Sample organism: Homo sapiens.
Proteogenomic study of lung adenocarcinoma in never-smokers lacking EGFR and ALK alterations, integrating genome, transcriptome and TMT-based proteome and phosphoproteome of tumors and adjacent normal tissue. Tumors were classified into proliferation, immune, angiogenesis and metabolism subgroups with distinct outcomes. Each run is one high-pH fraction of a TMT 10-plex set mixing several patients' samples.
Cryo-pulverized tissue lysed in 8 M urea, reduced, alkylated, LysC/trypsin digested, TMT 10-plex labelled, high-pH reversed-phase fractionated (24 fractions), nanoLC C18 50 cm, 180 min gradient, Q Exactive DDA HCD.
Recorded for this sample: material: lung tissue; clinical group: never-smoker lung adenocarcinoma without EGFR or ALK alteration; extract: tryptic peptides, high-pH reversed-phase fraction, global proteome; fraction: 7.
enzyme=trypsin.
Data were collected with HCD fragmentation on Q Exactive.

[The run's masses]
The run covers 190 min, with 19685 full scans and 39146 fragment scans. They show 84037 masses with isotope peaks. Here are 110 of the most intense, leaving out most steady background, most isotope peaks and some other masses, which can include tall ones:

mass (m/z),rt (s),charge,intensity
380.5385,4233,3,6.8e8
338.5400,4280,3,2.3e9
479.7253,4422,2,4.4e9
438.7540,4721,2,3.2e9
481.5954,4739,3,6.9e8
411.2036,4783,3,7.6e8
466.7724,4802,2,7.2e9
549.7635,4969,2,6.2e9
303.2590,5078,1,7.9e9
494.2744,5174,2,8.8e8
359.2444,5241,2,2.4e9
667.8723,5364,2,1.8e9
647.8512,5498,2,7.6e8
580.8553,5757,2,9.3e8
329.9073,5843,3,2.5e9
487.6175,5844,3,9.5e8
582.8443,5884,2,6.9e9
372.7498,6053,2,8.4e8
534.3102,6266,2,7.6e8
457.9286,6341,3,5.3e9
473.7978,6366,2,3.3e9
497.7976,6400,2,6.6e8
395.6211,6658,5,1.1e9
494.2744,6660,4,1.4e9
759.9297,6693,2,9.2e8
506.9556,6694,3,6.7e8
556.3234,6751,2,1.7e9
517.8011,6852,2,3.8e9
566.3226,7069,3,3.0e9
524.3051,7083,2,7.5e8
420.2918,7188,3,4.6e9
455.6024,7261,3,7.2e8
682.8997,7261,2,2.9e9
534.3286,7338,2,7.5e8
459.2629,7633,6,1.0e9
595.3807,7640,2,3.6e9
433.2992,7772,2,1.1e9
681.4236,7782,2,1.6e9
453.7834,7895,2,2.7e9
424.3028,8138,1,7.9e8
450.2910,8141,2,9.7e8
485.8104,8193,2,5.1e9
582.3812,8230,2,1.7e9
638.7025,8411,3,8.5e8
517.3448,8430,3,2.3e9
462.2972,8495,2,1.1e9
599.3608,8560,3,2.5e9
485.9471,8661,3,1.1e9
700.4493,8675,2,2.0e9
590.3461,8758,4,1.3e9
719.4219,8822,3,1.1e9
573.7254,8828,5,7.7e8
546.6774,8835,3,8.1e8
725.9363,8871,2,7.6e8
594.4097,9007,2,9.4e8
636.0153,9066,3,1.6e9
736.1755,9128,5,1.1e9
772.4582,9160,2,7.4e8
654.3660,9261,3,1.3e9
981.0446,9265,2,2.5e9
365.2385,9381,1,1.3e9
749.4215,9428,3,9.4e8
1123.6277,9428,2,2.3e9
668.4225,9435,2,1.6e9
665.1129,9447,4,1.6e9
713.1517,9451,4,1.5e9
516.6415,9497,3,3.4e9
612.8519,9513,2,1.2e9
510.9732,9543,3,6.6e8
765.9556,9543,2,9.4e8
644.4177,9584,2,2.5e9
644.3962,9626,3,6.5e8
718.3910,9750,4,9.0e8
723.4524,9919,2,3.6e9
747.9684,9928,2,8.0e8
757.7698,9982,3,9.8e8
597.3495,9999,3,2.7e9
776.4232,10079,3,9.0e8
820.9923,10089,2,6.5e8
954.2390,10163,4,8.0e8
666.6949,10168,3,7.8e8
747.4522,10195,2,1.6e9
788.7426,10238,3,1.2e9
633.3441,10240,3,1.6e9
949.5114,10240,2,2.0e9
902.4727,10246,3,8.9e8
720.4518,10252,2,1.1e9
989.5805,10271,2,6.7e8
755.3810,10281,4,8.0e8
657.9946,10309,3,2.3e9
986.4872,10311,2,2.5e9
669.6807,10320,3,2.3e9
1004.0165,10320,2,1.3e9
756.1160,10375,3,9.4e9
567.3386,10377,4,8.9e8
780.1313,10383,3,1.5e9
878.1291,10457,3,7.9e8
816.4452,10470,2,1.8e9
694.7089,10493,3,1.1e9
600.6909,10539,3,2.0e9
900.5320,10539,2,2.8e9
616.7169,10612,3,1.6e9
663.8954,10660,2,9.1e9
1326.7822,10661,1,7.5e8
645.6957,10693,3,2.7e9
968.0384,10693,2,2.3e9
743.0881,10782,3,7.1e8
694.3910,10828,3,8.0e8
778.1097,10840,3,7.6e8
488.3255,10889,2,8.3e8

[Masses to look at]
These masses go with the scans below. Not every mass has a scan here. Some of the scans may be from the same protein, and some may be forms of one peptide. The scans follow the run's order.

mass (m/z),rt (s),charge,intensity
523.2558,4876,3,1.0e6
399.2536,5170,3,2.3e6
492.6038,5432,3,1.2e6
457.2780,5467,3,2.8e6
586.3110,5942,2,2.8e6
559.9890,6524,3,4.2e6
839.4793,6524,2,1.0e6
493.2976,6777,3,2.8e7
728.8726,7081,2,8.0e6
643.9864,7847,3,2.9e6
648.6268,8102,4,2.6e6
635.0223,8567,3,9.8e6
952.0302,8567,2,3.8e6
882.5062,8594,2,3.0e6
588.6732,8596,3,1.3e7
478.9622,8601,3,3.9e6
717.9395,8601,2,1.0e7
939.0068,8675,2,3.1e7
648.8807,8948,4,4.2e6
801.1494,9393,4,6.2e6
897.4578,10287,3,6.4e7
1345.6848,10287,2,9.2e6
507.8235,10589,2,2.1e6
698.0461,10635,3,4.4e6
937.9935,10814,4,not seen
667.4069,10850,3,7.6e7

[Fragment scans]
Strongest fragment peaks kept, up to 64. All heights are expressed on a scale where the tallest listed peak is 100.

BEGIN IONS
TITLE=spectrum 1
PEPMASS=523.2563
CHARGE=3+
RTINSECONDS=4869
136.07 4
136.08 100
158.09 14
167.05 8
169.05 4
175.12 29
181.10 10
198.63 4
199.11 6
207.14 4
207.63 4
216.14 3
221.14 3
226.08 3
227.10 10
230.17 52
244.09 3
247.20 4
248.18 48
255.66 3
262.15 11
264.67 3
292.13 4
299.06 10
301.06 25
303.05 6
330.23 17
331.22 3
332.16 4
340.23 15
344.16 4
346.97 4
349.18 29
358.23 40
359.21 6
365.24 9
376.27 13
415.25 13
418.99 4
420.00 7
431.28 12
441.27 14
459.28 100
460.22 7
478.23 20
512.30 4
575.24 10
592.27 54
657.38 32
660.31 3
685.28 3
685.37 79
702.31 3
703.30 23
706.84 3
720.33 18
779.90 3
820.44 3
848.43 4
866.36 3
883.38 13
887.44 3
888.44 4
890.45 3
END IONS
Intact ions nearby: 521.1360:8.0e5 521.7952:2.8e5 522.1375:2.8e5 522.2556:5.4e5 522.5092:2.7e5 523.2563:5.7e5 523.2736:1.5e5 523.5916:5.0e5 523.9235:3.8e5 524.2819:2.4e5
Possible sequences:
- [TMT6plex]-QTPEYQNESSR | 99%
Peak labels: y1 +R = 175.12 | y2 +S = 262.15 | y3 +S = 349.18 | y4 +E = 478.23 | y5 +N = 592.27 | y6 +Q = 720.33 | y7 +Y = 883.38 | b1 +[TMT6plex]-Q = 358.23 | b2 +T = 459.28 | b4 +PE = 685.37 | b5 +Y = 848.43 | y1-NH3 = 158.09 | y3-NH3 = 332.16 | y4-H2O = 460.22 | y5-NH3 = 575.24 | y6-H2O = 702.31 | y6-NH3 = 703.30 | y7-NH3 = 866.36 | b2-H2O = 441.27 | a1 = 330.23 | a2 = 431.28 | a4 = 657.38 | a5 = 820.44 | int TP-H2O = 181.10 | int TP = 199.11 | int NE-H2O = 226.08 | int PE = 227.10 | int NE = 244.09 | int YQ = 292.13 | immonium Y = 136.08 | intact tag = 230.17

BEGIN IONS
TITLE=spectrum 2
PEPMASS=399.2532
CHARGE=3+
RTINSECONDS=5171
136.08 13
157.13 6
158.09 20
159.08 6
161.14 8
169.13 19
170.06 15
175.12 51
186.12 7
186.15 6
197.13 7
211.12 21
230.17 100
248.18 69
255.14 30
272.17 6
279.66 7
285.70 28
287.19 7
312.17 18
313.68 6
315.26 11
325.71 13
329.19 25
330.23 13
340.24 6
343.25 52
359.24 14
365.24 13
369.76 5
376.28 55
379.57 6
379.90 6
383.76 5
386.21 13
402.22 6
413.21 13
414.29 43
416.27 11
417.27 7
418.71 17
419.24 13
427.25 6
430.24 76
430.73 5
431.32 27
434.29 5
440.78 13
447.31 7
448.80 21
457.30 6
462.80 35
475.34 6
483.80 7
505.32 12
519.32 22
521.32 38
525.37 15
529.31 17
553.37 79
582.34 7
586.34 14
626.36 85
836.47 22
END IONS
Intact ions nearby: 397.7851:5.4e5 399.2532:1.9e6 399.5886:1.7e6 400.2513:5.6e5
Possible sequences:
- [TMT6plex]-LARPVTGPR | 99%
Peak labels: y1 +R = 175.12 | y2 +P = 272.17 | y3 +G = 329.19 | y4 +T = 430.24 | y5 +V = 529.31 | y6 +P = 626.36 | y6++ = 313.68 | y8++ +AR = 427.25 | b1 +[TMT6plex]-L = 343.25 | b2 +A = 414.29 | b3++ +R = 285.70 | b5++ +PV = 383.76 | b6++ +T = 434.29 | b7++ +G = 462.80 | y1-NH3 = 158.09 | y2-NH3 = 255.14 | y3-NH3 = 312.17 | y4-NH3 = 413.21 | y8-NH3 = 836.47 | b3-NH3 = 553.37 | b4-NH3++ = 325.71 | a1 = 315.26 | int TG = 159.08 | int PV-CO = 169.13 | int PV = 197.13 | intact tag = 230.17

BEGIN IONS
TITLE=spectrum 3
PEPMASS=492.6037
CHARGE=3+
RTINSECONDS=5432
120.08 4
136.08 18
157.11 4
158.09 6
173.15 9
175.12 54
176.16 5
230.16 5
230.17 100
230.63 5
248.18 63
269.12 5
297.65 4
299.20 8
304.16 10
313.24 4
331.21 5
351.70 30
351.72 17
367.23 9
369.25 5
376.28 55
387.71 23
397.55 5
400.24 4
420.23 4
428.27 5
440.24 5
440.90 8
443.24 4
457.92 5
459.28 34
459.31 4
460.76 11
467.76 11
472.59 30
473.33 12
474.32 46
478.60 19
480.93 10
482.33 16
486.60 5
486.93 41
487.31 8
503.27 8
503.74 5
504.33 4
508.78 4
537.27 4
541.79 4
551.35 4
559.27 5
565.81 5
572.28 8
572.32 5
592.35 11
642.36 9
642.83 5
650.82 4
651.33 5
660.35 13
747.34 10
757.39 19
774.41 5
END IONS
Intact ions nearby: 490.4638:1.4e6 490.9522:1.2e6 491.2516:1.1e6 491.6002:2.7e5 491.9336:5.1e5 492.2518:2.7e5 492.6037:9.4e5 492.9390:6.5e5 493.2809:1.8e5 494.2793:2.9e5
Possible sequences:
- [TMT6plex]-RLC[Carbamidomethyl]DLERER | 60%
Peak labels: y1 +R = 175.12 | y2 +E = 304.16 | y3++ +R = 230.63 | y5++ +LE = 351.70 | b4 = 774.41 | b4++ = 387.71 | b6++ +LE = 508.78 | y1-H2O = 157.11 | y1-NH3 = 158.09 | y3-NH3 = 443.24 | y4-NH3 = 572.28 | b2-NH3 = 482.33 | b3-NH3 = 642.36 | b4-NH3 = 757.39 | b8-NH3++ = 642.83 | precursor-H2O+++ = 486.60 | precursor-NH3+++ = 486.93 | intact tag = 230.17

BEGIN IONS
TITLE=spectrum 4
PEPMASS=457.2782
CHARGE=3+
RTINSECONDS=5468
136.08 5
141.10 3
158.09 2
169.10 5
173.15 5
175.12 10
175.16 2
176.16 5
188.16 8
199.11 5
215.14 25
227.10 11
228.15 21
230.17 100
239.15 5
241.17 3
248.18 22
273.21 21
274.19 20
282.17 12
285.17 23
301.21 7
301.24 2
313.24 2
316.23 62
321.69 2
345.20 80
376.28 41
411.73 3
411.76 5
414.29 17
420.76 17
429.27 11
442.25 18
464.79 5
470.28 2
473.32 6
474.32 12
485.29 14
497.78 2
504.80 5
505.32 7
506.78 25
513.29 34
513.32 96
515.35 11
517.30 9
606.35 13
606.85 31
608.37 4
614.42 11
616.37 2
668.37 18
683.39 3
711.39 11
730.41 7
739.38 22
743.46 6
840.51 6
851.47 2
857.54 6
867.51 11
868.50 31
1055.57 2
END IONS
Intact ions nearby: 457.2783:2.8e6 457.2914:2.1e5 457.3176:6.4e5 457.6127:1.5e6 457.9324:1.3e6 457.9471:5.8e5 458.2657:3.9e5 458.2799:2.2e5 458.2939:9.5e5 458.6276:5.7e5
Possible sequences:
- [TMT6plex]-DPAPEVRK[TMT6plex] | 98%
Peak labels: y1 +K[TMT6plex] = 376.28 | y3++ +VR = 316.23 | y5 +PE = 857.54 | y5++ = 429.27 | y6++ +A = 464.79 | y7++ +P = 513.32 | b1 +[TMT6plex]-D = 345.20 | b2 +P = 442.25 | b3 +A = 513.29 | b5 +PE = 739.38 | b7++ +VR = 497.78 | y2-NH3 = 515.35 | y3-NH3 = 614.42 | y4-NH3 = 743.46 | y5-NH3 = 840.51 | y5-NH3++ = 420.76 | y7-NH3++ = 504.80 | a3 = 485.29 | a5 = 711.39 | int PA-CO = 141.10 | int PA = 169.10 | int PE-CO = 199.11 | int PE = 227.10 | intact tag = 230.17

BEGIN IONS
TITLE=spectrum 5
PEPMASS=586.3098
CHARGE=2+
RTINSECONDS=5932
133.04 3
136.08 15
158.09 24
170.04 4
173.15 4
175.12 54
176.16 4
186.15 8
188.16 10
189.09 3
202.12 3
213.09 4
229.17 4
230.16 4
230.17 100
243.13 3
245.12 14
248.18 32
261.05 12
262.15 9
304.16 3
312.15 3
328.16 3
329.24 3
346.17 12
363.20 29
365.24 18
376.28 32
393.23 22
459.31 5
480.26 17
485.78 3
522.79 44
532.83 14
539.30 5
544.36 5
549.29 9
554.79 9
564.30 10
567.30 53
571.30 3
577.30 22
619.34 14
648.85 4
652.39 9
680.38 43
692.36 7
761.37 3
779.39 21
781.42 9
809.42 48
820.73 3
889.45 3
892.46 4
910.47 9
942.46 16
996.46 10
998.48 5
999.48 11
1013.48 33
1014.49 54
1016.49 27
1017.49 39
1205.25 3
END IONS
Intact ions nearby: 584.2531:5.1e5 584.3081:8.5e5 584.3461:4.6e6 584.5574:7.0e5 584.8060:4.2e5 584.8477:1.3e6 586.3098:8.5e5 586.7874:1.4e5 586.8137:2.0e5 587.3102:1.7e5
Possible sequences:
- [TMT6plex]-YSSLETSR | 99%
Peak labels: y1 +R = 175.12 | y2 +S = 262.15 | y3 +T = 363.20 | y6 +SLE = 692.36 | y7 +S = 779.39 | b1 +[TMT6plex]-Y = 393.23 | b2 +S = 480.26 | b3 +S = 567.30 | b4 +L = 680.38 | b5 +E = 809.42 | b6 +T = 910.47 | y1-NH3 = 158.09 | y2-NH3 = 245.12 | y3-NH3 = 346.17 | b3-H2O = 549.29 | b6-H2O = 892.46 | a1 = 365.24 | a3 = 539.30 | a4 = 652.39 | a5 = 781.42 | precursor-H2O++ = 577.30 | int TS = 189.09 | int LE = 243.13 | immonium Y = 136.08 | intact tag = 230.17

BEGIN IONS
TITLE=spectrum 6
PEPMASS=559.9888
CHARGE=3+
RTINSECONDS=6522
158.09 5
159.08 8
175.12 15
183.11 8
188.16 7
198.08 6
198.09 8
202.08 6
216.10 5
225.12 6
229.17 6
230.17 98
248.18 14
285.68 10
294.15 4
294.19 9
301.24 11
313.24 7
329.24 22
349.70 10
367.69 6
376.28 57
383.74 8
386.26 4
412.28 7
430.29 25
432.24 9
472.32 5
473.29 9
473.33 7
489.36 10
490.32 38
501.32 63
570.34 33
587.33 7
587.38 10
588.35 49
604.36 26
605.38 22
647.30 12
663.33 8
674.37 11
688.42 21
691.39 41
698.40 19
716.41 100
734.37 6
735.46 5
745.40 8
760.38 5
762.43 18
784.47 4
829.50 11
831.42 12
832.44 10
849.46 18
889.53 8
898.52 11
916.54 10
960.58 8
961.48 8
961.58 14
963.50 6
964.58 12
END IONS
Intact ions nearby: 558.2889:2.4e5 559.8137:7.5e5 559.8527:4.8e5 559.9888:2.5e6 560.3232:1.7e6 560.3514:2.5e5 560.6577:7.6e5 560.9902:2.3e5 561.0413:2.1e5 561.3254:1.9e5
Possible sequences:
- [TMT6plex]-VTASQLSASNNK[TMT6plex] | 99%
Peak labels: y1 +K[TMT6plex] = 376.28 | y2 +N = 490.32 | y3 +N = 604.36 | y4 +S = 691.39 | y5 +A = 762.43 | y6 +S = 849.46 | b1 +[TMT6plex]-V = 329.24 | b2 +T = 430.29 | b3 +A = 501.32 | b4 +S = 588.35 | b5 +Q = 716.41 | b6 +L = 829.50 | b7 +S = 916.54 | y2-NH3 = 473.29 | y3-NH3 = 587.33 | y4-NH3 = 674.37 | y5-NH3 = 745.40 | y6-NH3 = 832.44 | b2-H2O = 412.28 | b4-H2O = 570.34 | b5-H2O = 698.40 | b7-H2O = 898.52 | a1 = 301.24 | a3 = 473.33 | a5 = 688.42 | int AS = 159.08 | int SQ-H2O = 198.09 | int SN = 202.08 | int SQ = 216.10 | intact tag = 230.17
Probable second peptide in the scan: [TMT6plex]-C[Carbamidomethyl]QELALR, 2+, precursor 559.81. Ions: y1 = 175.12 | y4 = 472.32 | b3 = 647.30 | b4 = 760.38 | b5 = 831.42

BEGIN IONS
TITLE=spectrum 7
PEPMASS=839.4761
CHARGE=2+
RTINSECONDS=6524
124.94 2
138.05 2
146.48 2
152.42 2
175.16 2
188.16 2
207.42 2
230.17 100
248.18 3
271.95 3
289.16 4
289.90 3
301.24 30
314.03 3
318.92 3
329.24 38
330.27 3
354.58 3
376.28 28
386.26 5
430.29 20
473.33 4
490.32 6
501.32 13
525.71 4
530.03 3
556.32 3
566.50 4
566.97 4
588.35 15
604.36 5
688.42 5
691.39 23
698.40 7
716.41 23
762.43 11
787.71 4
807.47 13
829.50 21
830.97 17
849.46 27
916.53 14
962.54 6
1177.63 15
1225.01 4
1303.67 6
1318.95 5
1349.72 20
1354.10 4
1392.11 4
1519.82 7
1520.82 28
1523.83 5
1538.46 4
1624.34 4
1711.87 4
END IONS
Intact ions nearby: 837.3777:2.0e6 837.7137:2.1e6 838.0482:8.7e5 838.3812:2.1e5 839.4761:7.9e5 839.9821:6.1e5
Same neutral mass as scan 6, at another charge and at about the same time. The peaks in common include scan 6's b6, b7, y1, y2, y3, y4, y5 and y6.
Possible sequences:
- [TMT6plex]-VTASQLSASNNK[TMT6plex] | 99%
Peak labels: y1 +K[TMT6plex] = 376.28 | y2 +N = 490.32 | y3 +N = 604.36 | y4 +S = 691.39 | y5 +A = 762.43 | y6 +S = 849.46 | y7 +L = 962.54 | y9 +SQ = 1177.63 | y11 +TA = 1349.72 | b1 +[TMT6plex]-V = 329.24 | b2 +T = 430.29 | b3 +A = 501.32 | b4 +S = 588.35 | b5 +Q = 716.41 | b6 +L = 829.50 | b7 +S = 916.53 | b5-H2O = 698.40 | a1 = 301.24 | a3 = 473.33 | a5 = 688.42 | precursor-NH3++ = 830.97 | intact tag = 230.17

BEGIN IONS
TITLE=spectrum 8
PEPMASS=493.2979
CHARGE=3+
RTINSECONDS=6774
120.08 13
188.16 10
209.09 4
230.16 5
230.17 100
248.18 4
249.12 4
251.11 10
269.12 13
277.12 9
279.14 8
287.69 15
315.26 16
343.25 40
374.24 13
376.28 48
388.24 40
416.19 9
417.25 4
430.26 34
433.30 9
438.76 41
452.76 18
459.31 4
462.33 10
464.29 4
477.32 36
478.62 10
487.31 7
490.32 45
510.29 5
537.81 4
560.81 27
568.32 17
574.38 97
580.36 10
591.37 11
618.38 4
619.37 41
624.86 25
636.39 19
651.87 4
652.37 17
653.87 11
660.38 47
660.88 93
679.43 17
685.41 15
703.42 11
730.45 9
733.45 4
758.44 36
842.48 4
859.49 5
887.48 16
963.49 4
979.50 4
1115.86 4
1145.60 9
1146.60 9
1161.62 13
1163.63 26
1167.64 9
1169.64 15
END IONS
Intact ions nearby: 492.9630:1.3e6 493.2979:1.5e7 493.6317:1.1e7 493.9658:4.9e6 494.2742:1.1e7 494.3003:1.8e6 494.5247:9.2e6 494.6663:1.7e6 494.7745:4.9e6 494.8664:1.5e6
Possible sequences:
- [TMT6plex]-LFEREPTK[TMT6plex] | 99%
Peak labels: y1 +K[TMT6plex] = 376.28 | y2 +T = 477.32 | y3 +P = 574.38 | y3++ = 287.69 | y4 +E = 703.42 | y5++ +R = 430.26 | y7++ +FE = 568.32 | b1 +[TMT6plex]-L = 343.25 | b2 +F = 490.32 | b3 +E = 619.37 | b4++ +R = 388.24 | b5++ +E = 452.76 | y2-H2O = 459.31 | y2-H2O++ = 230.16 | y4-H2O = 685.41 | b4-NH3 = 758.44 | b5-NH3 = 887.48 | a1 = 315.26 | a2 = 462.33 | a3 = 591.37 | int FE-CO = 249.12 | int FE = 277.12 | immonium F = 120.08 | intact tag = 230.17

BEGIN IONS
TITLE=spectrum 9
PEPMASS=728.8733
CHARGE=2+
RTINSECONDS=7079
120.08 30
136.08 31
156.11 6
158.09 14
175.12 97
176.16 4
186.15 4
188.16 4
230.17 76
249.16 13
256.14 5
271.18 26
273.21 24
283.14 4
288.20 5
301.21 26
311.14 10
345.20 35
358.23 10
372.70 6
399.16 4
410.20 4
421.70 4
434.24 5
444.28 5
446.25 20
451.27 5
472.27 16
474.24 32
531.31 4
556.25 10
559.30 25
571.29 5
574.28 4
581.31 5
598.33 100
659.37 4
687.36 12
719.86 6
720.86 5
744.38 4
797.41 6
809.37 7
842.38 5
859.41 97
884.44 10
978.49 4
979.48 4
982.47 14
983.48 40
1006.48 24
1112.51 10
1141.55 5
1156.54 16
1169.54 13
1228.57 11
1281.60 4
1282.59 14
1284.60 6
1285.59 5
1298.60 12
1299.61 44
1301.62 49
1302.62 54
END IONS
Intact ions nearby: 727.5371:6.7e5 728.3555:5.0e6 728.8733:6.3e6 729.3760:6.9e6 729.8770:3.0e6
Possible sequences:
- [TMT6plex]-AGNSQGDFYIR | 99%
Peak labels: y1 +R = 175.12 | y2 +I = 288.20 | y3 +Y = 451.27 | y4 +F = 598.33 | y10 = 1156.54 | b1 +[TMT6plex]-A = 301.21 | b2 +G = 358.23 | b3 +N = 472.27 | b4 +S = 559.30 | b5 +Q = 687.36 | b6 +G = 744.38 | b7 +D = 859.41 | b8 +F = 1006.48 | b9 +Y = 1169.54 | y1-NH3 = 158.09 | y2-NH3 = 271.18 | y3-NH3 = 434.24 | y4-NH3 = 581.31 | b7-NH3 = 842.38 | a1 = 273.21 | a3 = 444.28 | a4 = 531.31 | a5 = 659.37 | a8 = 978.49 | a9 = 1141.55 | precursor-H2O++ = 719.86 | int FY-CO = 283.14 | int FY = 311.14 | immonium F = 120.08 | immonium Y = 136.08 | intact tag = 230.17

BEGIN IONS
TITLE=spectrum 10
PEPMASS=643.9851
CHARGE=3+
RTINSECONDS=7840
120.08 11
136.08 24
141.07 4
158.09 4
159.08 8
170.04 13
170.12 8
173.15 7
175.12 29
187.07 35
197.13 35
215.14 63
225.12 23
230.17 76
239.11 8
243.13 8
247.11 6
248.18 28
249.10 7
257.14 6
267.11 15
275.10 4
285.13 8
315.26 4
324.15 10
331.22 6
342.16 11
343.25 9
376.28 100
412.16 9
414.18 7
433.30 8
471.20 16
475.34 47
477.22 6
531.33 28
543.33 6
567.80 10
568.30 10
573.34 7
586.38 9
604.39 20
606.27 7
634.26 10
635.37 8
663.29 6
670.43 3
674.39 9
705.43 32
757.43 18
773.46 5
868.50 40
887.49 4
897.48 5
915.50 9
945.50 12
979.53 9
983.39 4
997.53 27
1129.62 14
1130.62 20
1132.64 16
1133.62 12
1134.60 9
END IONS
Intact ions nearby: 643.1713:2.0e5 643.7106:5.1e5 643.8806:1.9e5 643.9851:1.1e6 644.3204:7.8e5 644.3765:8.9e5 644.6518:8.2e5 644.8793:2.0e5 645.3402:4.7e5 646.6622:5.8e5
Possible sequences:
- ELGEYGFHEYTEVK[TMT6plex] | 99%
Peak labels: y1 +K[TMT6plex] = 376.28 | y2 +V = 475.34 | y3 +E = 604.39 | y4 +T = 705.43 | y5 +Y = 868.50 | y6 +E = 997.53 | y7 +H = 1134.60 | y7++ = 567.80 | b2 +EL = 243.13 | y3-H2O = 586.38 | y6-H2O = 979.53 | b2-H2O = 225.12 | a2 = 215.14 | int GE-CO = 159.08 | int GE = 187.07 | int HE-CO = 239.11 | int HE-H2O = 249.10 | int FH-CO = 257.14 | int HE = 267.11 | int FH = 285.13 | int GFH = 342.16 | int FHE = 414.18 | int GFHE = 471.20 | immonium F = 120.08 | immonium Y = 136.08 | intact tag = 230.17 | y7++ 13C = 568.30

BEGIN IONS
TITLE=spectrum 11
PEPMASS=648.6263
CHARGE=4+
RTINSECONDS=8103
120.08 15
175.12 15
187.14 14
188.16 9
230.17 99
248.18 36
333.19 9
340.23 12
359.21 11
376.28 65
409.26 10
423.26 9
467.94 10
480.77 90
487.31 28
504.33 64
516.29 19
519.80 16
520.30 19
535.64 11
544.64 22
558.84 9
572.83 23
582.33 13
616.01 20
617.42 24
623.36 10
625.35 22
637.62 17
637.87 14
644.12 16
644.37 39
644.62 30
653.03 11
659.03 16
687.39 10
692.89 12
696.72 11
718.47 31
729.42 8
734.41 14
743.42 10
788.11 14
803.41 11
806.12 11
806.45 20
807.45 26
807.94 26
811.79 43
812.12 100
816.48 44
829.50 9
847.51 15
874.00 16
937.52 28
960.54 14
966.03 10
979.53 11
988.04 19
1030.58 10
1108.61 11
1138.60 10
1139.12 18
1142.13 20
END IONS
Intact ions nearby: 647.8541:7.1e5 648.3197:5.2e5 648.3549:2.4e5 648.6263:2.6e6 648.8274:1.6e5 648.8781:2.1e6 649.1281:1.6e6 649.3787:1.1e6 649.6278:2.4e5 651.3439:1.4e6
Possible sequences:
- [TMT6plex]-EK[TMT6plex]EDALTRTELETLQK[TMT6plex] | 99%
Peak labels: y1 +K[TMT6plex] = 376.28 | y2 +Q = 504.33 | y3 +L = 617.42 | y4 +T = 718.47 | y5 +E = 847.51 | y12++ = 816.48 | y13++ +D = 874.00 | b1 +[TMT6plex]-E = 359.21 | b3++ +K[TMT6plex]E = 423.26 | b4 +D = 960.54 | b4++ = 480.77 | b5++ +A = 516.29 | b6++ +L = 572.83 | b7++ +T = 623.36 | b8+++ +R = 467.94 | b10+++ +TE = 544.64 | b11+++ +L = 582.33 | b12++ +E = 937.52 | b12+++ = 625.35 | b13++ +T = 988.04 | b13+++ = 659.03 | b14+++ +L = 696.72 | b15++ +Q = 1108.61 | y2-NH3 = 487.31 | y5-H2O = 829.50 | b8-NH3++ = 692.89 | b9-NH3++ = 743.42 | b10-H2O++ = 807.45 | b10-NH3++ = 807.94 | b13-NH3++ = 979.53 | precursor-H2O++++ = 644.12 | precursor-NH3++++ = 644.37 | intact tag = 230.17 | precursor-NH3++++ 13C = 644.62

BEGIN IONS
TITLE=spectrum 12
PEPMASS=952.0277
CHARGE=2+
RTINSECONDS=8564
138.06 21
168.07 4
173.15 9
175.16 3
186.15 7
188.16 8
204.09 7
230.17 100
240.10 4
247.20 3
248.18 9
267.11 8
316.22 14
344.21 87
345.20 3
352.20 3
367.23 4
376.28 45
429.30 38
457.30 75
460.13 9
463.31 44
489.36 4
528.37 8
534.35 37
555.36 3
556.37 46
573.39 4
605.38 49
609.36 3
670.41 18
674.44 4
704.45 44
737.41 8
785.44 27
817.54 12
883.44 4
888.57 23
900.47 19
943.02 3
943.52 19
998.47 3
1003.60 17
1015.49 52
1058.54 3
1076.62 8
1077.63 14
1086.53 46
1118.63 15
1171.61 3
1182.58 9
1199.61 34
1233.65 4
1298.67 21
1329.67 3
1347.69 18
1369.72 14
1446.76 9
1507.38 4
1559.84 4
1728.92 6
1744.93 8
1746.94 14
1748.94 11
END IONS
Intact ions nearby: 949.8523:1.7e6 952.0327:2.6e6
Possible sequences:
- [TMT6plex]-NLVNDDDAIVAASK[TMT6plex] | 99%
Peak labels: y1 +K[TMT6plex] = 376.28 | y2 +S = 463.31 | y3 +A = 534.35 | y4 +A = 605.38 | y5 +V = 704.45 | y6 +I = 817.54 | y7 +A = 888.57 | y8 +D = 1003.60 | y9 +D = 1118.63 | y10 +D = 1233.65 | y11 +N = 1347.69 | y12 +V = 1446.76 | y13 +L = 1559.84 | b1 +[TMT6plex]-N = 344.21 | b2 +L = 457.30 | b3 +V = 556.37 | b4 +N = 670.41 | b5 +D = 785.44 | b6 +D = 900.47 | b7 +D = 1015.49 | b8 +A = 1086.53 | b9 +I = 1199.61 | b10 +V = 1298.67 | b11 +A = 1369.72 | b6-NH3 = 883.44 | b7-NH3 = 998.47 | b9-NH3 = 1182.58 | a1 = 316.22 | a2 = 429.30 | a3 = 528.37 | a8 = 1058.54 | a9 = 1171.61 | precursor-H2O++ = 943.02 | precursor-NH3++ = 943.52 | int NDDD = 460.13 | intact tag = 230.17

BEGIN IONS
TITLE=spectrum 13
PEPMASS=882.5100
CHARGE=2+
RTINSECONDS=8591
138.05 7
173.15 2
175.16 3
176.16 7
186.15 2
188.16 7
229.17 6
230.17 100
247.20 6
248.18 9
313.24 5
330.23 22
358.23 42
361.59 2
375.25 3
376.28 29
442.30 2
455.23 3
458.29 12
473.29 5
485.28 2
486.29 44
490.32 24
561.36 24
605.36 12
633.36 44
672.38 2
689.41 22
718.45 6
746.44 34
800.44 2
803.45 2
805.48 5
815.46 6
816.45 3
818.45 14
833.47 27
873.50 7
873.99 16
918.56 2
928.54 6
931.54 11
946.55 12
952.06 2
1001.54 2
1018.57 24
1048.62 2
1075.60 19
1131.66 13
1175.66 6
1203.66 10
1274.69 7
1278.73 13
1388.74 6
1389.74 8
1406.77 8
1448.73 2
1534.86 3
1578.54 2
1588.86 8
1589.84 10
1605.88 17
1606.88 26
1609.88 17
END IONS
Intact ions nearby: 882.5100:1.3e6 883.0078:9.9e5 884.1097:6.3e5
Possible sequences:
- [TMT6plex]-QQFLSLEQANK[TMT6plex] | 99%
Peak labels: y1 +K[TMT6plex] = 376.28 | y2 +N = 490.32 | y3 +A = 561.36 | y4 +Q = 689.41 | y5 +E = 818.45 | y6 +L = 931.54 | y7 +S = 1018.57 | y8 +L = 1131.66 | y9 +F = 1278.73 | y10 +Q = 1406.77 | b1 +[TMT6plex]-Q = 358.23 | b2 +Q = 486.29 | b3 +F = 633.36 | b4 +L = 746.44 | b5 +S = 833.47 | b6 +L = 946.55 | b7 +E = 1075.60 | b8 +Q = 1203.66 | b9 +A = 1274.69 | b10 +N = 1388.74 | y2-NH3 = 473.29 | y4-NH3 = 672.38 | y5-H2O = 800.44 | y7-NH3 = 1001.54 | b5-H2O = 815.46 | b5-NH3 = 816.45 | b6-H2O = 928.54 | a1 = 330.23 | a2 = 458.29 | a3 = 605.36 | a4 = 718.45 | a5 = 805.48 | a6 = 918.56 | a8 = 1175.66 | precursor-H2O++ = 873.50 | precursor-NH3++ = 873.99 | intact tag = 230.17 | b10 13C = 1389.74

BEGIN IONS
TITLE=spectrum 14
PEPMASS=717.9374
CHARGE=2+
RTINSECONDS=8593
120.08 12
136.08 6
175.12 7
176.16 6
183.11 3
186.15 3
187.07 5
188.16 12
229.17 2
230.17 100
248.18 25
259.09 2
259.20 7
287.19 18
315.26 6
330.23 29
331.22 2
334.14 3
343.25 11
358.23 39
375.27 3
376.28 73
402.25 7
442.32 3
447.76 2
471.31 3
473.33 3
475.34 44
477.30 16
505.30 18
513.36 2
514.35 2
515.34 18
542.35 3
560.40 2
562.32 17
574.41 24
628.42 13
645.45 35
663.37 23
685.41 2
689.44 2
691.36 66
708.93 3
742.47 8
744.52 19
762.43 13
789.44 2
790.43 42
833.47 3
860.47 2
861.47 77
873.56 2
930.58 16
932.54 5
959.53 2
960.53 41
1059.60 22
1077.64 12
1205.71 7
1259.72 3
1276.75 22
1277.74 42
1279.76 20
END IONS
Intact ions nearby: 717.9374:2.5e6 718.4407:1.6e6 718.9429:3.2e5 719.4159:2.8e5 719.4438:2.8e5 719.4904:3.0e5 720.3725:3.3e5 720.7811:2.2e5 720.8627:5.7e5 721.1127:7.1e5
Possible sequences:
- [TMT6plex]-GAFGEVAVVK[TMT6plex] | 99%
Peak labels: y1 +K[TMT6plex] = 376.28 | y2 +V = 475.34 | y3 +V = 574.41 | y4 +A = 645.45 | y5 +V = 744.52 | y6 +E = 873.56 | y7 +G = 930.58 | y8 +F = 1077.64 | b1 +[TMT6plex]-G = 287.19 | b2 +A = 358.23 | b3 +F = 505.30 | b4 +G = 562.32 | b5 +E = 691.36 | b6 +V = 790.43 | b7 +A = 861.47 | b8 +V = 960.53 | b9 +V = 1059.60 | y4-NH3 = 628.42 | a1 = 259.20 | a2 = 330.23 | a3 = 477.30 | a5 = 663.37 | a6 = 762.43 | a7 = 833.47 | a8 = 932.54 | precursor-H2O++ = 708.93 | int GE = 187.07 | int FGE = 334.14 | immonium F = 120.08 | intact tag = 230.17

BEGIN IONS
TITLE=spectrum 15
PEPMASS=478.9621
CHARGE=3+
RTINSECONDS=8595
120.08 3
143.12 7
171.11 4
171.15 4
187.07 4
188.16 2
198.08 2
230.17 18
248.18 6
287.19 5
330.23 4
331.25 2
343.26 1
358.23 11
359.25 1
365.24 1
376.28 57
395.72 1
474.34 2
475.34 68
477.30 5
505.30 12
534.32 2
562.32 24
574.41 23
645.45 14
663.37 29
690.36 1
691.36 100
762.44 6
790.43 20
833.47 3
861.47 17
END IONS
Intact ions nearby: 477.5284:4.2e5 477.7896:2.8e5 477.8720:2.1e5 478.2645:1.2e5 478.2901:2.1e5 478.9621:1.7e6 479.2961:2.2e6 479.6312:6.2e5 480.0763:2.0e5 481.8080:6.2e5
The same neutral mass as scan 14, in a different charge state and at about the same time. Recurring here: that scan's b4, b5, b6, b7, y1, y2, y3 and y4.
Possible sequences:
- [TMT6plex]-GAFGEVAVVK[TMT6plex] | 99%
Peak labels: y1 +K[TMT6plex] = 376.28 | y2 +V = 475.34 | y3 +V = 574.41 | y4 +A = 645.45 | b1 +[TMT6plex]-G = 287.19 | b2 +A = 358.23 | b3 +F = 505.30 | b4 +G = 562.32 | b5 +E = 691.36 | b6 +V = 790.43 | b7 +A = 861.47 | y1-NH3 = 359.25 | a2 = 330.23 | a3 = 477.30 | a4 = 534.32 | a5 = 663.37 | a6 = 762.44 | a7 = 833.47 | int VA-CO = 143.12 | int VA = 171.11 | int GE = 187.07 | immonium F = 120.08 | intact tag = 230.17

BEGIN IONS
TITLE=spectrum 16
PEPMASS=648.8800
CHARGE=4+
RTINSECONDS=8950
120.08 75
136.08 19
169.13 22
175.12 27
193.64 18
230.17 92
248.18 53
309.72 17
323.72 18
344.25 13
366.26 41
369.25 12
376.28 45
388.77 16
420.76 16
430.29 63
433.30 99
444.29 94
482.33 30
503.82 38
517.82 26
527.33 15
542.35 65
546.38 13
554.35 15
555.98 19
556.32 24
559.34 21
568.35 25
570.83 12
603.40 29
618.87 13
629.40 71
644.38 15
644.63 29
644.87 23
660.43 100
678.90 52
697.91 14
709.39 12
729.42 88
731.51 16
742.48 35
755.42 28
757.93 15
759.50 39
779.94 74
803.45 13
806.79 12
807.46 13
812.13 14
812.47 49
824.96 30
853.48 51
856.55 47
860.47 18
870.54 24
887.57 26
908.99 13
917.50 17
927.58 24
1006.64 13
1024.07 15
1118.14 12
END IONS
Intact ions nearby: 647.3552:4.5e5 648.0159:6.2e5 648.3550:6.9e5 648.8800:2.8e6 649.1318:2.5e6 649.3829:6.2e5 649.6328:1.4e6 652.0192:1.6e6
Possible sequences:
- [TMT6plex]-RLFLQFTTGTDRAPVGGLGK[TMT6plex] | 99%
Peak labels: y1 +K[TMT6plex] = 376.28 | y2 +G = 433.30 | y3 +L = 546.38 | y4 +G = 603.40 | y5 +G = 660.43 | y7 +PV = 856.55 | y8 +A = 927.58 | y9++ +R = 542.35 | y12++ +GTD = 678.90 | y13++ +T = 729.42 | y14++ +T = 779.94 | y15++ +F = 853.48 | b1++ +[TMT6plex]-R = 193.64 | b3++ +LF = 323.72 | b4 +L = 759.50 | b5 +Q = 887.57 | b5++ = 444.29 | b6++ +F = 517.82 | b7++ +T = 568.35 | b8++ +T = 618.87 | b10++ +GT = 697.91 | b11++ +D = 755.42 | b12+++ +R = 555.98 | b17++ = 1024.07 | b2-NH3 = 482.33 | b3-NH3 = 629.40 | b4-NH3 = 742.48 | b5-NH3 = 870.54 | b7-H2O++ = 559.34 | b12-NH3++ = 824.96 | b13-NH3++ = 860.47 | b14-NH3++ = 908.99 | a4 = 731.51 | precursor-H2O++++ = 644.38 | precursor-NH3++++ = 644.63 | immonium F = 120.08 | intact tag = 230.17 | b12+++ 13C = 556.32 | precursor-NH3++++ 13C = 644.87

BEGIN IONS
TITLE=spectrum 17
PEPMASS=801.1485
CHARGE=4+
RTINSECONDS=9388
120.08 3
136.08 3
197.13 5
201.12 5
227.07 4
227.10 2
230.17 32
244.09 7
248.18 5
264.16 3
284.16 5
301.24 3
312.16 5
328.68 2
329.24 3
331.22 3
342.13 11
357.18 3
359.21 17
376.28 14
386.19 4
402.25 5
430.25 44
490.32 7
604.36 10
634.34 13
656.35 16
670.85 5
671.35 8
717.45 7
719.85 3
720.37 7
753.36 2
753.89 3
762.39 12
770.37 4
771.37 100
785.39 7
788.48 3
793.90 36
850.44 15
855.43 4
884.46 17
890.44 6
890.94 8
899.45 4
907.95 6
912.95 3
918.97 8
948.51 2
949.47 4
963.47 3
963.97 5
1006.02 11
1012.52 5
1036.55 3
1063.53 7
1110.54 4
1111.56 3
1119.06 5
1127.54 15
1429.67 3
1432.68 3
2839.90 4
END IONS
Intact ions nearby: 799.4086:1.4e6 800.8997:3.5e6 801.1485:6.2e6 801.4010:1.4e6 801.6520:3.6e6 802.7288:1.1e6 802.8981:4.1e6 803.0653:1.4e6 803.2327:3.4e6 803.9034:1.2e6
Possible sequences:
- [TMT6plex]-EAPEDIQDLM[Oxidation]DIFGDRYC[Carbamidomethyl]ALNNK[TMT6plex] | 99%
Peak labels: y1 +K[TMT6plex] = 376.28 | y2 +N = 490.32 | y3 +N = 604.36 | y4 +L = 717.45 | y5 +A = 788.48 | y6 +C[Carbamidomethyl] = 948.51 | y8++ +RY = 634.34 | y10++ +GD = 720.37 | y11++ +F = 793.90 | y12++ +I = 850.44 | y13++ +D = 907.95 | b1 +[TMT6plex]-E = 359.21 | b2 +A = 430.25 | b4 +PE = 656.35 | b5 +D = 771.37 | b6 +I = 884.46 | b7 +Q = 1012.52 | b8 +D = 1127.54 | y11-NH3++ = 785.39 | y13-NH3++ = 899.45 | b5-H2O = 753.36 | a1 = 331.22 | a2 = 402.25 | int PE = 227.10 | int QD = 244.09 | int PED = 342.13 | int DIQ = 357.18 | immonium F = 120.08 | immonium Y = 136.08 | intact tag = 230.17

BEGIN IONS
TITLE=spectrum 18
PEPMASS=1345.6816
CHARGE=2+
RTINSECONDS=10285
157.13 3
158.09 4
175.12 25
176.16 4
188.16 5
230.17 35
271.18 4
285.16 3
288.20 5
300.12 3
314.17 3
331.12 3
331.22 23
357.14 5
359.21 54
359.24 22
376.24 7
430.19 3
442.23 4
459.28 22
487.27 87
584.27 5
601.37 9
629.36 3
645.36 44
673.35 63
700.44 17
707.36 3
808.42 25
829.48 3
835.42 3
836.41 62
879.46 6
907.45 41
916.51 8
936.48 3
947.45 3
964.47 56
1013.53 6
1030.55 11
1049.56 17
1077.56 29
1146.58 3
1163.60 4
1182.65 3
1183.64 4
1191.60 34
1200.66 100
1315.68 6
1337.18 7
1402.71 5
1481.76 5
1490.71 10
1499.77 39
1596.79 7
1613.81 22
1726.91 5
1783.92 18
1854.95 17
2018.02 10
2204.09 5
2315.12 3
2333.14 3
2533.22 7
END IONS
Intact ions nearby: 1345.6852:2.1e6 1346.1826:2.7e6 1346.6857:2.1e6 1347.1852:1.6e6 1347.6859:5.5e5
Possible sequences:
- [TMT6plex]-EQWYAGINPSDGINSEVLEAIR | 99%
Peak labels: y1 +R = 175.12 | y2 +I = 288.20 | y3 +A = 359.24 | y5 +LE = 601.37 | y6 +V = 700.44 | y7 +E = 829.48 | y8 +S = 916.51 | y9 +N = 1030.55 | y11 +GI = 1200.66 | y12 +D = 1315.68 | y13 +S = 1402.71 | y14 +P = 1499.77 | y15 +N = 1613.81 | y16 +I = 1726.91 | y17 +G = 1783.92 | y18 +A = 1854.95 | y19 +Y = 2018.02 | y20 +W = 2204.09 | b1 +[TMT6plex]-E = 359.21 | b2 +Q = 487.27 | b3 +W = 673.35 | b4 +Y = 836.41 | b5 +A = 907.45 | b6 +G = 964.47 | b7 +I = 1077.56 | b8 +N = 1191.60 | b11 +PSD = 1490.71 | y1-NH3 = 158.09 | y2-NH3 = 271.18 | y9-NH3 = 1013.53 | y11-H2O = 1182.65 | y11-NH3 = 1183.64 | y14-H2O = 1481.76 | y15-NH3 = 1596.79 | b6-NH3 = 947.45 | a1 = 331.22 | a2 = 459.28 | a3 = 645.36 | a4 = 808.42 | a5 = 879.46 | a6 = 936.48 | a7 = 1049.56 | a8 = 1163.60 | precursor-NH3++ = 1337.18 | int GIN = 285.16 | int PSD = 300.12 | int LEA = 314.17 | int NSE = 331.12 | int PSDG = 357.14 | int NSEV = 430.19 | int PSDGIN = 584.27 | intact tag = 230.17

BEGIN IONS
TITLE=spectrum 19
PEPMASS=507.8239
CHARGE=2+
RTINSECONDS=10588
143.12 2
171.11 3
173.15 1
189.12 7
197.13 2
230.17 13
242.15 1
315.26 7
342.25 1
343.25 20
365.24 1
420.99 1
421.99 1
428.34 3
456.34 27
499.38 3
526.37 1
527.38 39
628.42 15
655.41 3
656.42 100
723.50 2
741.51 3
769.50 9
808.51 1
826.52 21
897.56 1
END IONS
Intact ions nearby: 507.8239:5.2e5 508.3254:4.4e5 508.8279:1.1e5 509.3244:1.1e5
Possible sequences:
- [TMT6plex]-LLAEIGAV | 99%
Peak labels: y2 +AV = 189.12 | b1 +[TMT6plex]-L = 343.25 | b2 +L = 456.34 | b3 +A = 527.38 | b4 +E = 656.42 | b5 +I = 769.50 | b6 +G = 826.52 | b7 +A = 897.56 | y2-H2O = 171.11 | b6-H2O = 808.51 | a1 = 315.26 | a2 = 428.34 | a3 = 499.38 | a4 = 628.42 | a5 = 741.51 | int IGA = 242.15 | intact tag = 230.17

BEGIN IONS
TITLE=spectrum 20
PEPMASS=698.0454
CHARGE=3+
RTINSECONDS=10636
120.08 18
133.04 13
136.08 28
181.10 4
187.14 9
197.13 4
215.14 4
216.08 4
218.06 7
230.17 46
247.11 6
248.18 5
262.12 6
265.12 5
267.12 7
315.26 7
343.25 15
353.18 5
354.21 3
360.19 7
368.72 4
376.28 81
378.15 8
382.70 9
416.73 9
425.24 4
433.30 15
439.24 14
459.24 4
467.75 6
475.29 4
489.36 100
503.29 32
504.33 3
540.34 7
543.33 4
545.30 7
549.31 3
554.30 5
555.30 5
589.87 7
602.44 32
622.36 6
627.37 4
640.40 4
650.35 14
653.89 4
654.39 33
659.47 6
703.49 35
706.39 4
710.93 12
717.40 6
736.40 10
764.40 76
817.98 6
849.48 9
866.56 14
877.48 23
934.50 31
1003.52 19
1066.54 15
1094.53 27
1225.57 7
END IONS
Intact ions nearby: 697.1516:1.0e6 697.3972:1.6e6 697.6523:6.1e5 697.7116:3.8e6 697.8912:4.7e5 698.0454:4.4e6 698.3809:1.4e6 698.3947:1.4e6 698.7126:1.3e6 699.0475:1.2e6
Possible sequences:
- [TMT6plex]-IC[Carbamidomethyl]FNIGC[Carbamidomethyl]MYTILK[TMT6plex] via the M+1 peak | 99%
Peak labels: y1 +K[TMT6plex] = 376.28 | y2 +L = 489.36 | y3 +I = 602.44 | y4 +T = 703.49 | y5 +Y = 866.56 | b1 +[TMT6plex]-I = 343.25 | b2 +C[Carbamidomethyl] = 503.29 | b3 +F = 650.35 | b4 +N = 764.40 | b5 +I = 877.48 | b6 +G = 934.50 | b7 +C[Carbamidomethyl] = 1094.53 | b8 +M = 1225.57 | a1 = 315.26 | a2 = 475.29 | a3 = 622.36 | a4 = 736.40 | a5 = 849.48 | a7 = 1066.54 | int TI-CO = 187.14 | int TI-H2O = 197.13 | int TI = 215.14 | int GC[Carbamidomethyl] = 218.06 | int YT-H2O = 247.11 | int FN = 262.12 | int YT = 265.12 | immonium F = 120.08 | immonium C(cam) = 133.04 | immonium Y = 136.08 | intact tag = 230.17

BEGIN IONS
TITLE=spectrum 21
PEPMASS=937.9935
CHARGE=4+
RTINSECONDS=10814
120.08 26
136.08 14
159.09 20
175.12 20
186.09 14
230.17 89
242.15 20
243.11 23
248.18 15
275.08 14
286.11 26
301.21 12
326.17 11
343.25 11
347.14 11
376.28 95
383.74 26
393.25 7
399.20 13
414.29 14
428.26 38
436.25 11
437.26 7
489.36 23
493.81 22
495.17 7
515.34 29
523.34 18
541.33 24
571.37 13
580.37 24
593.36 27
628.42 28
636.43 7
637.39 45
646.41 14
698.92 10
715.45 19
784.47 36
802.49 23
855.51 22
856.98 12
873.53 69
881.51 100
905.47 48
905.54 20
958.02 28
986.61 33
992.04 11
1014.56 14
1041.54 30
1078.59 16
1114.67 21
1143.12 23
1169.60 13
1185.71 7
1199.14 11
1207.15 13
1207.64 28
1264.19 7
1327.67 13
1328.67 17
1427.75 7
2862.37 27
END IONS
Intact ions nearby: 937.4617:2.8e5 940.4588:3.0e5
Possible sequences:
- [TMT6plex]-AITISSALQAGTVWVNC[Carbamidomethyl]YGVVSAQC[Carbamidomethyl]PFGGFK[TMT6plex] via the M+2 peak | 98%
Peak labels: y1 +K[TMT6plex] = 376.28 | y2 +F = 523.34 | y3 +G = 580.37 | y4 +G = 637.39 | y6 +PF = 881.51 | y7 +C[Carbamidomethyl] = 1041.54 | y8 +Q = 1169.60 | y10 +SA = 1327.67 | b1 +[TMT6plex]-A = 301.21 | b2 +I = 414.29 | b3 +T = 515.34 | b4 +I = 628.42 | b5 +S = 715.45 | b6 +S = 802.49 | b7 +A = 873.53 | b8 +L = 986.61 | b9 +Q = 1114.67 | b10 +A = 1185.71 | b6-H2O = 784.47 | b7-H2O = 855.51 | int LQ = 242.15 | int NC[Carbamidomethyl] = 275.08 | int NC[Carbamidomethyl]YG = 495.17 | immonium F = 120.08 | immonium Y = 136.08 | immonium W = 159.09 | intact tag = 230.17 | y10 13C = 1328.67

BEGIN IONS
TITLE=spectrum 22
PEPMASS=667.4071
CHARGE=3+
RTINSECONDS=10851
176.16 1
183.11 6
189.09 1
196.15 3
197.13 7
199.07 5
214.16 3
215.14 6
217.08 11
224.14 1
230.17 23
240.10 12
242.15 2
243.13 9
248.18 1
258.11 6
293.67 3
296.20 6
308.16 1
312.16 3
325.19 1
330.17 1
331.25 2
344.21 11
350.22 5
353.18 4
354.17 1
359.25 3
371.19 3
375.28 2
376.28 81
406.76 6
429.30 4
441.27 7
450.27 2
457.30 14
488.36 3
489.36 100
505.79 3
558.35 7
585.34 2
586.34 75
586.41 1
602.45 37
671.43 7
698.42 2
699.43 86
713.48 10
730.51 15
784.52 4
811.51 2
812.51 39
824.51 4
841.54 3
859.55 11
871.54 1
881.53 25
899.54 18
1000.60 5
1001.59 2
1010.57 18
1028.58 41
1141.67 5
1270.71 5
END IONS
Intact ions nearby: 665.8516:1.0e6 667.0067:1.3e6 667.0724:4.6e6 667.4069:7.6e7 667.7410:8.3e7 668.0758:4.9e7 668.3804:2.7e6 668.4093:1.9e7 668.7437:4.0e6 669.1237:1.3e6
Possible sequences:
- [TMT6plex]-NLELLSEIEQLIK[TMT6plex] | 99%
Peak labels: y1 +K[TMT6plex] = 376.28 | y2 +I = 489.36 | y3 +L = 602.45 | y4 +Q = 730.51 | y5 +E = 859.55 | b1 +[TMT6plex]-N = 344.21 | b2 +L = 457.30 | b3 +E = 586.34 | b4 +L = 699.43 | b5 +L = 812.51 | b6 +S = 899.54 | b7 +E = 1028.58 | b8 +I = 1141.67 | b9 +E = 1270.71 | y1-NH3 = 359.25 | y4-NH3 = 713.48 | y5-H2O = 841.54 | b6-H2O = 881.53 | b7-H2O = 1010.57 | a2 = 429.30 | a3 = 558.35 | a4 = 671.43 | a5 = 784.52 | a6 = 871.54 | a7 = 1000.60 | int SE-CO = 189.09 | int SE-H2O = 199.07 | int QL-CO = 214.16 | int LE-CO = 215.14 | int SE = 217.08 | int EQ-H2O = 240.10 | int QL = 242.15 | int LE = 243.13 | int EQ = 258.11 | int LSE-H2O = 312.16 | int LSE = 330.17 | int IEQ-H2O = 353.18 | int IEQ = 371.19 | intact tag = 230.17

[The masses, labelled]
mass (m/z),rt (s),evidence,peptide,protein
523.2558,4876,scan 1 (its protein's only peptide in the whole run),[TMT6plex]-QTPEYQNESSR,ACP2 (rests on one peptide)
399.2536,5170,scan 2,[TMT6plex]-LARPVTGPR,EFEMP2
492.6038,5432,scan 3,[TMT6plex]-RLC[Carbamidomethyl]DLERER (uncertain),"MISP, if the peptide is right"
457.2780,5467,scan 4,[TMT6plex]-DPAPEVRK[TMT6plex],MISP
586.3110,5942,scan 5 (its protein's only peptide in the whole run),[TMT6plex]-YSSLETSR,PGGT1B (rests on one peptide)
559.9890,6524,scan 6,[TMT6plex]-VTASQLSASNNK[TMT6plex],CDC42BPA
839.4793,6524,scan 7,[TMT6plex]-VTASQLSASNNK[TMT6plex],CDC42BPA
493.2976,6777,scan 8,[TMT6plex]-LFEREPTK[TMT6plex],PRKCD
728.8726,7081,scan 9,[TMT6plex]-AGNSQGDFYIR,EFEMP2
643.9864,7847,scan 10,ELGEYGFHEYTEVK[TMT6plex],ALDH1A1
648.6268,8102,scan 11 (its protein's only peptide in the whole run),[TMT6plex]-EK[TMT6plex]EDALTRTELETLQK[TMT6plex],DNAJC1 (rests on one peptide)
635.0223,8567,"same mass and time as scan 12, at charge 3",[TMT6plex]-NLVNDDDAIVAASK[TMT6plex],UBE3A
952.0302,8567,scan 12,[TMT6plex]-NLVNDDDAIVAASK[TMT6plex],UBE3A
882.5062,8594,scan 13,[TMT6plex]-QQFLSLEQANK[TMT6plex],MISP
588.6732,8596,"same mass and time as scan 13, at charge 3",[TMT6plex]-QQFLSLEQANK[TMT6plex],MISP
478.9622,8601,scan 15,[TMT6plex]-GAFGEVAVVK[TMT6plex],CDC42BPA (or a close relative)
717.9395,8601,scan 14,[TMT6plex]-GAFGEVAVVK[TMT6plex],CDC42BPA (or a close relative)
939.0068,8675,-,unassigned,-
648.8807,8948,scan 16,[TMT6plex]-RLFLQFTTGTDRAPVGGLGK[TMT6plex],UBE3A
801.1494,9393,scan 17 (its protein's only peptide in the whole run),[TMT6plex]-EAPEDIQDLM[Oxidation]DIFGDRYC[Carbamidomethyl]ALNNK[TMT6plex],GIMAP4 (rests on one peptide)
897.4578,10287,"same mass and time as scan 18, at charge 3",[TMT6plex]-EQWYAGINPSDGINSEVLEAIR,MISP
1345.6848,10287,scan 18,[TMT6plex]-EQWYAGINPSDGINSEVLEAIR,MISP
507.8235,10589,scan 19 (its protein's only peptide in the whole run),[TMT6plex]-LLAEIGAV,TSEN34 (rests on one peptide)
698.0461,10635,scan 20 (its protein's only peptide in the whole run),[TMT6plex]-IC[Carbamidomethyl]FNIGC[Carbamidomethyl]MYTILK[TMT6plex] via the M+1 peak,NCF2 (rests on one peptide)
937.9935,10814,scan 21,[TMT6plex]-AITISSALQAGTVWVNC[Carbamidomethyl]YGVVSAQC[Carbamidomethyl]PFGGFK[TMT6plex] via the M+2 peak,ALDH1A1
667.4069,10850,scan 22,[TMT6plex]-NLELLSEIEQLIK[TMT6plex],CDC42BPA

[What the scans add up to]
- Scans 2 and 9: 2 peptides of EGF-containing fibulin-like extracellular matrix protein 2 (EFEMP2, O95967). These scans cover residues 380-390 and 401-409 of its 443 residues.
- Scans 4, 13 and 18: 3 peptides of Mitotic interactor and substrate of PLK1 (MISP, Q8IVT2). These scans cover residues 198-208, 409-416 and 635-656 of its 679 residues. Scan 3 may belong here too.
- Scans 6, 7, 14, 15 and 22: 3 peptides of Serine/threonine-protein kinase MRCK alpha (CDC42BPA, Q5VT25). These scans cover residues 86-95, 921-933 and 1165-1176 of its 1732 residues. 1 of the peptides could also come from a close relative.
- Scans 10 and 21: 2 peptides of Aldehyde dehydrogenase 1A1 (ALDH1A1, P00352). These scans cover residues 440-470 and 477-490 of its 501 residues.
- Scans 12 and 16: 2 peptides of Ubiquitin-protein ligase E3A (UBE3A, Q05086). These scans cover residues 360-373 and 803-822 of its 875 residues.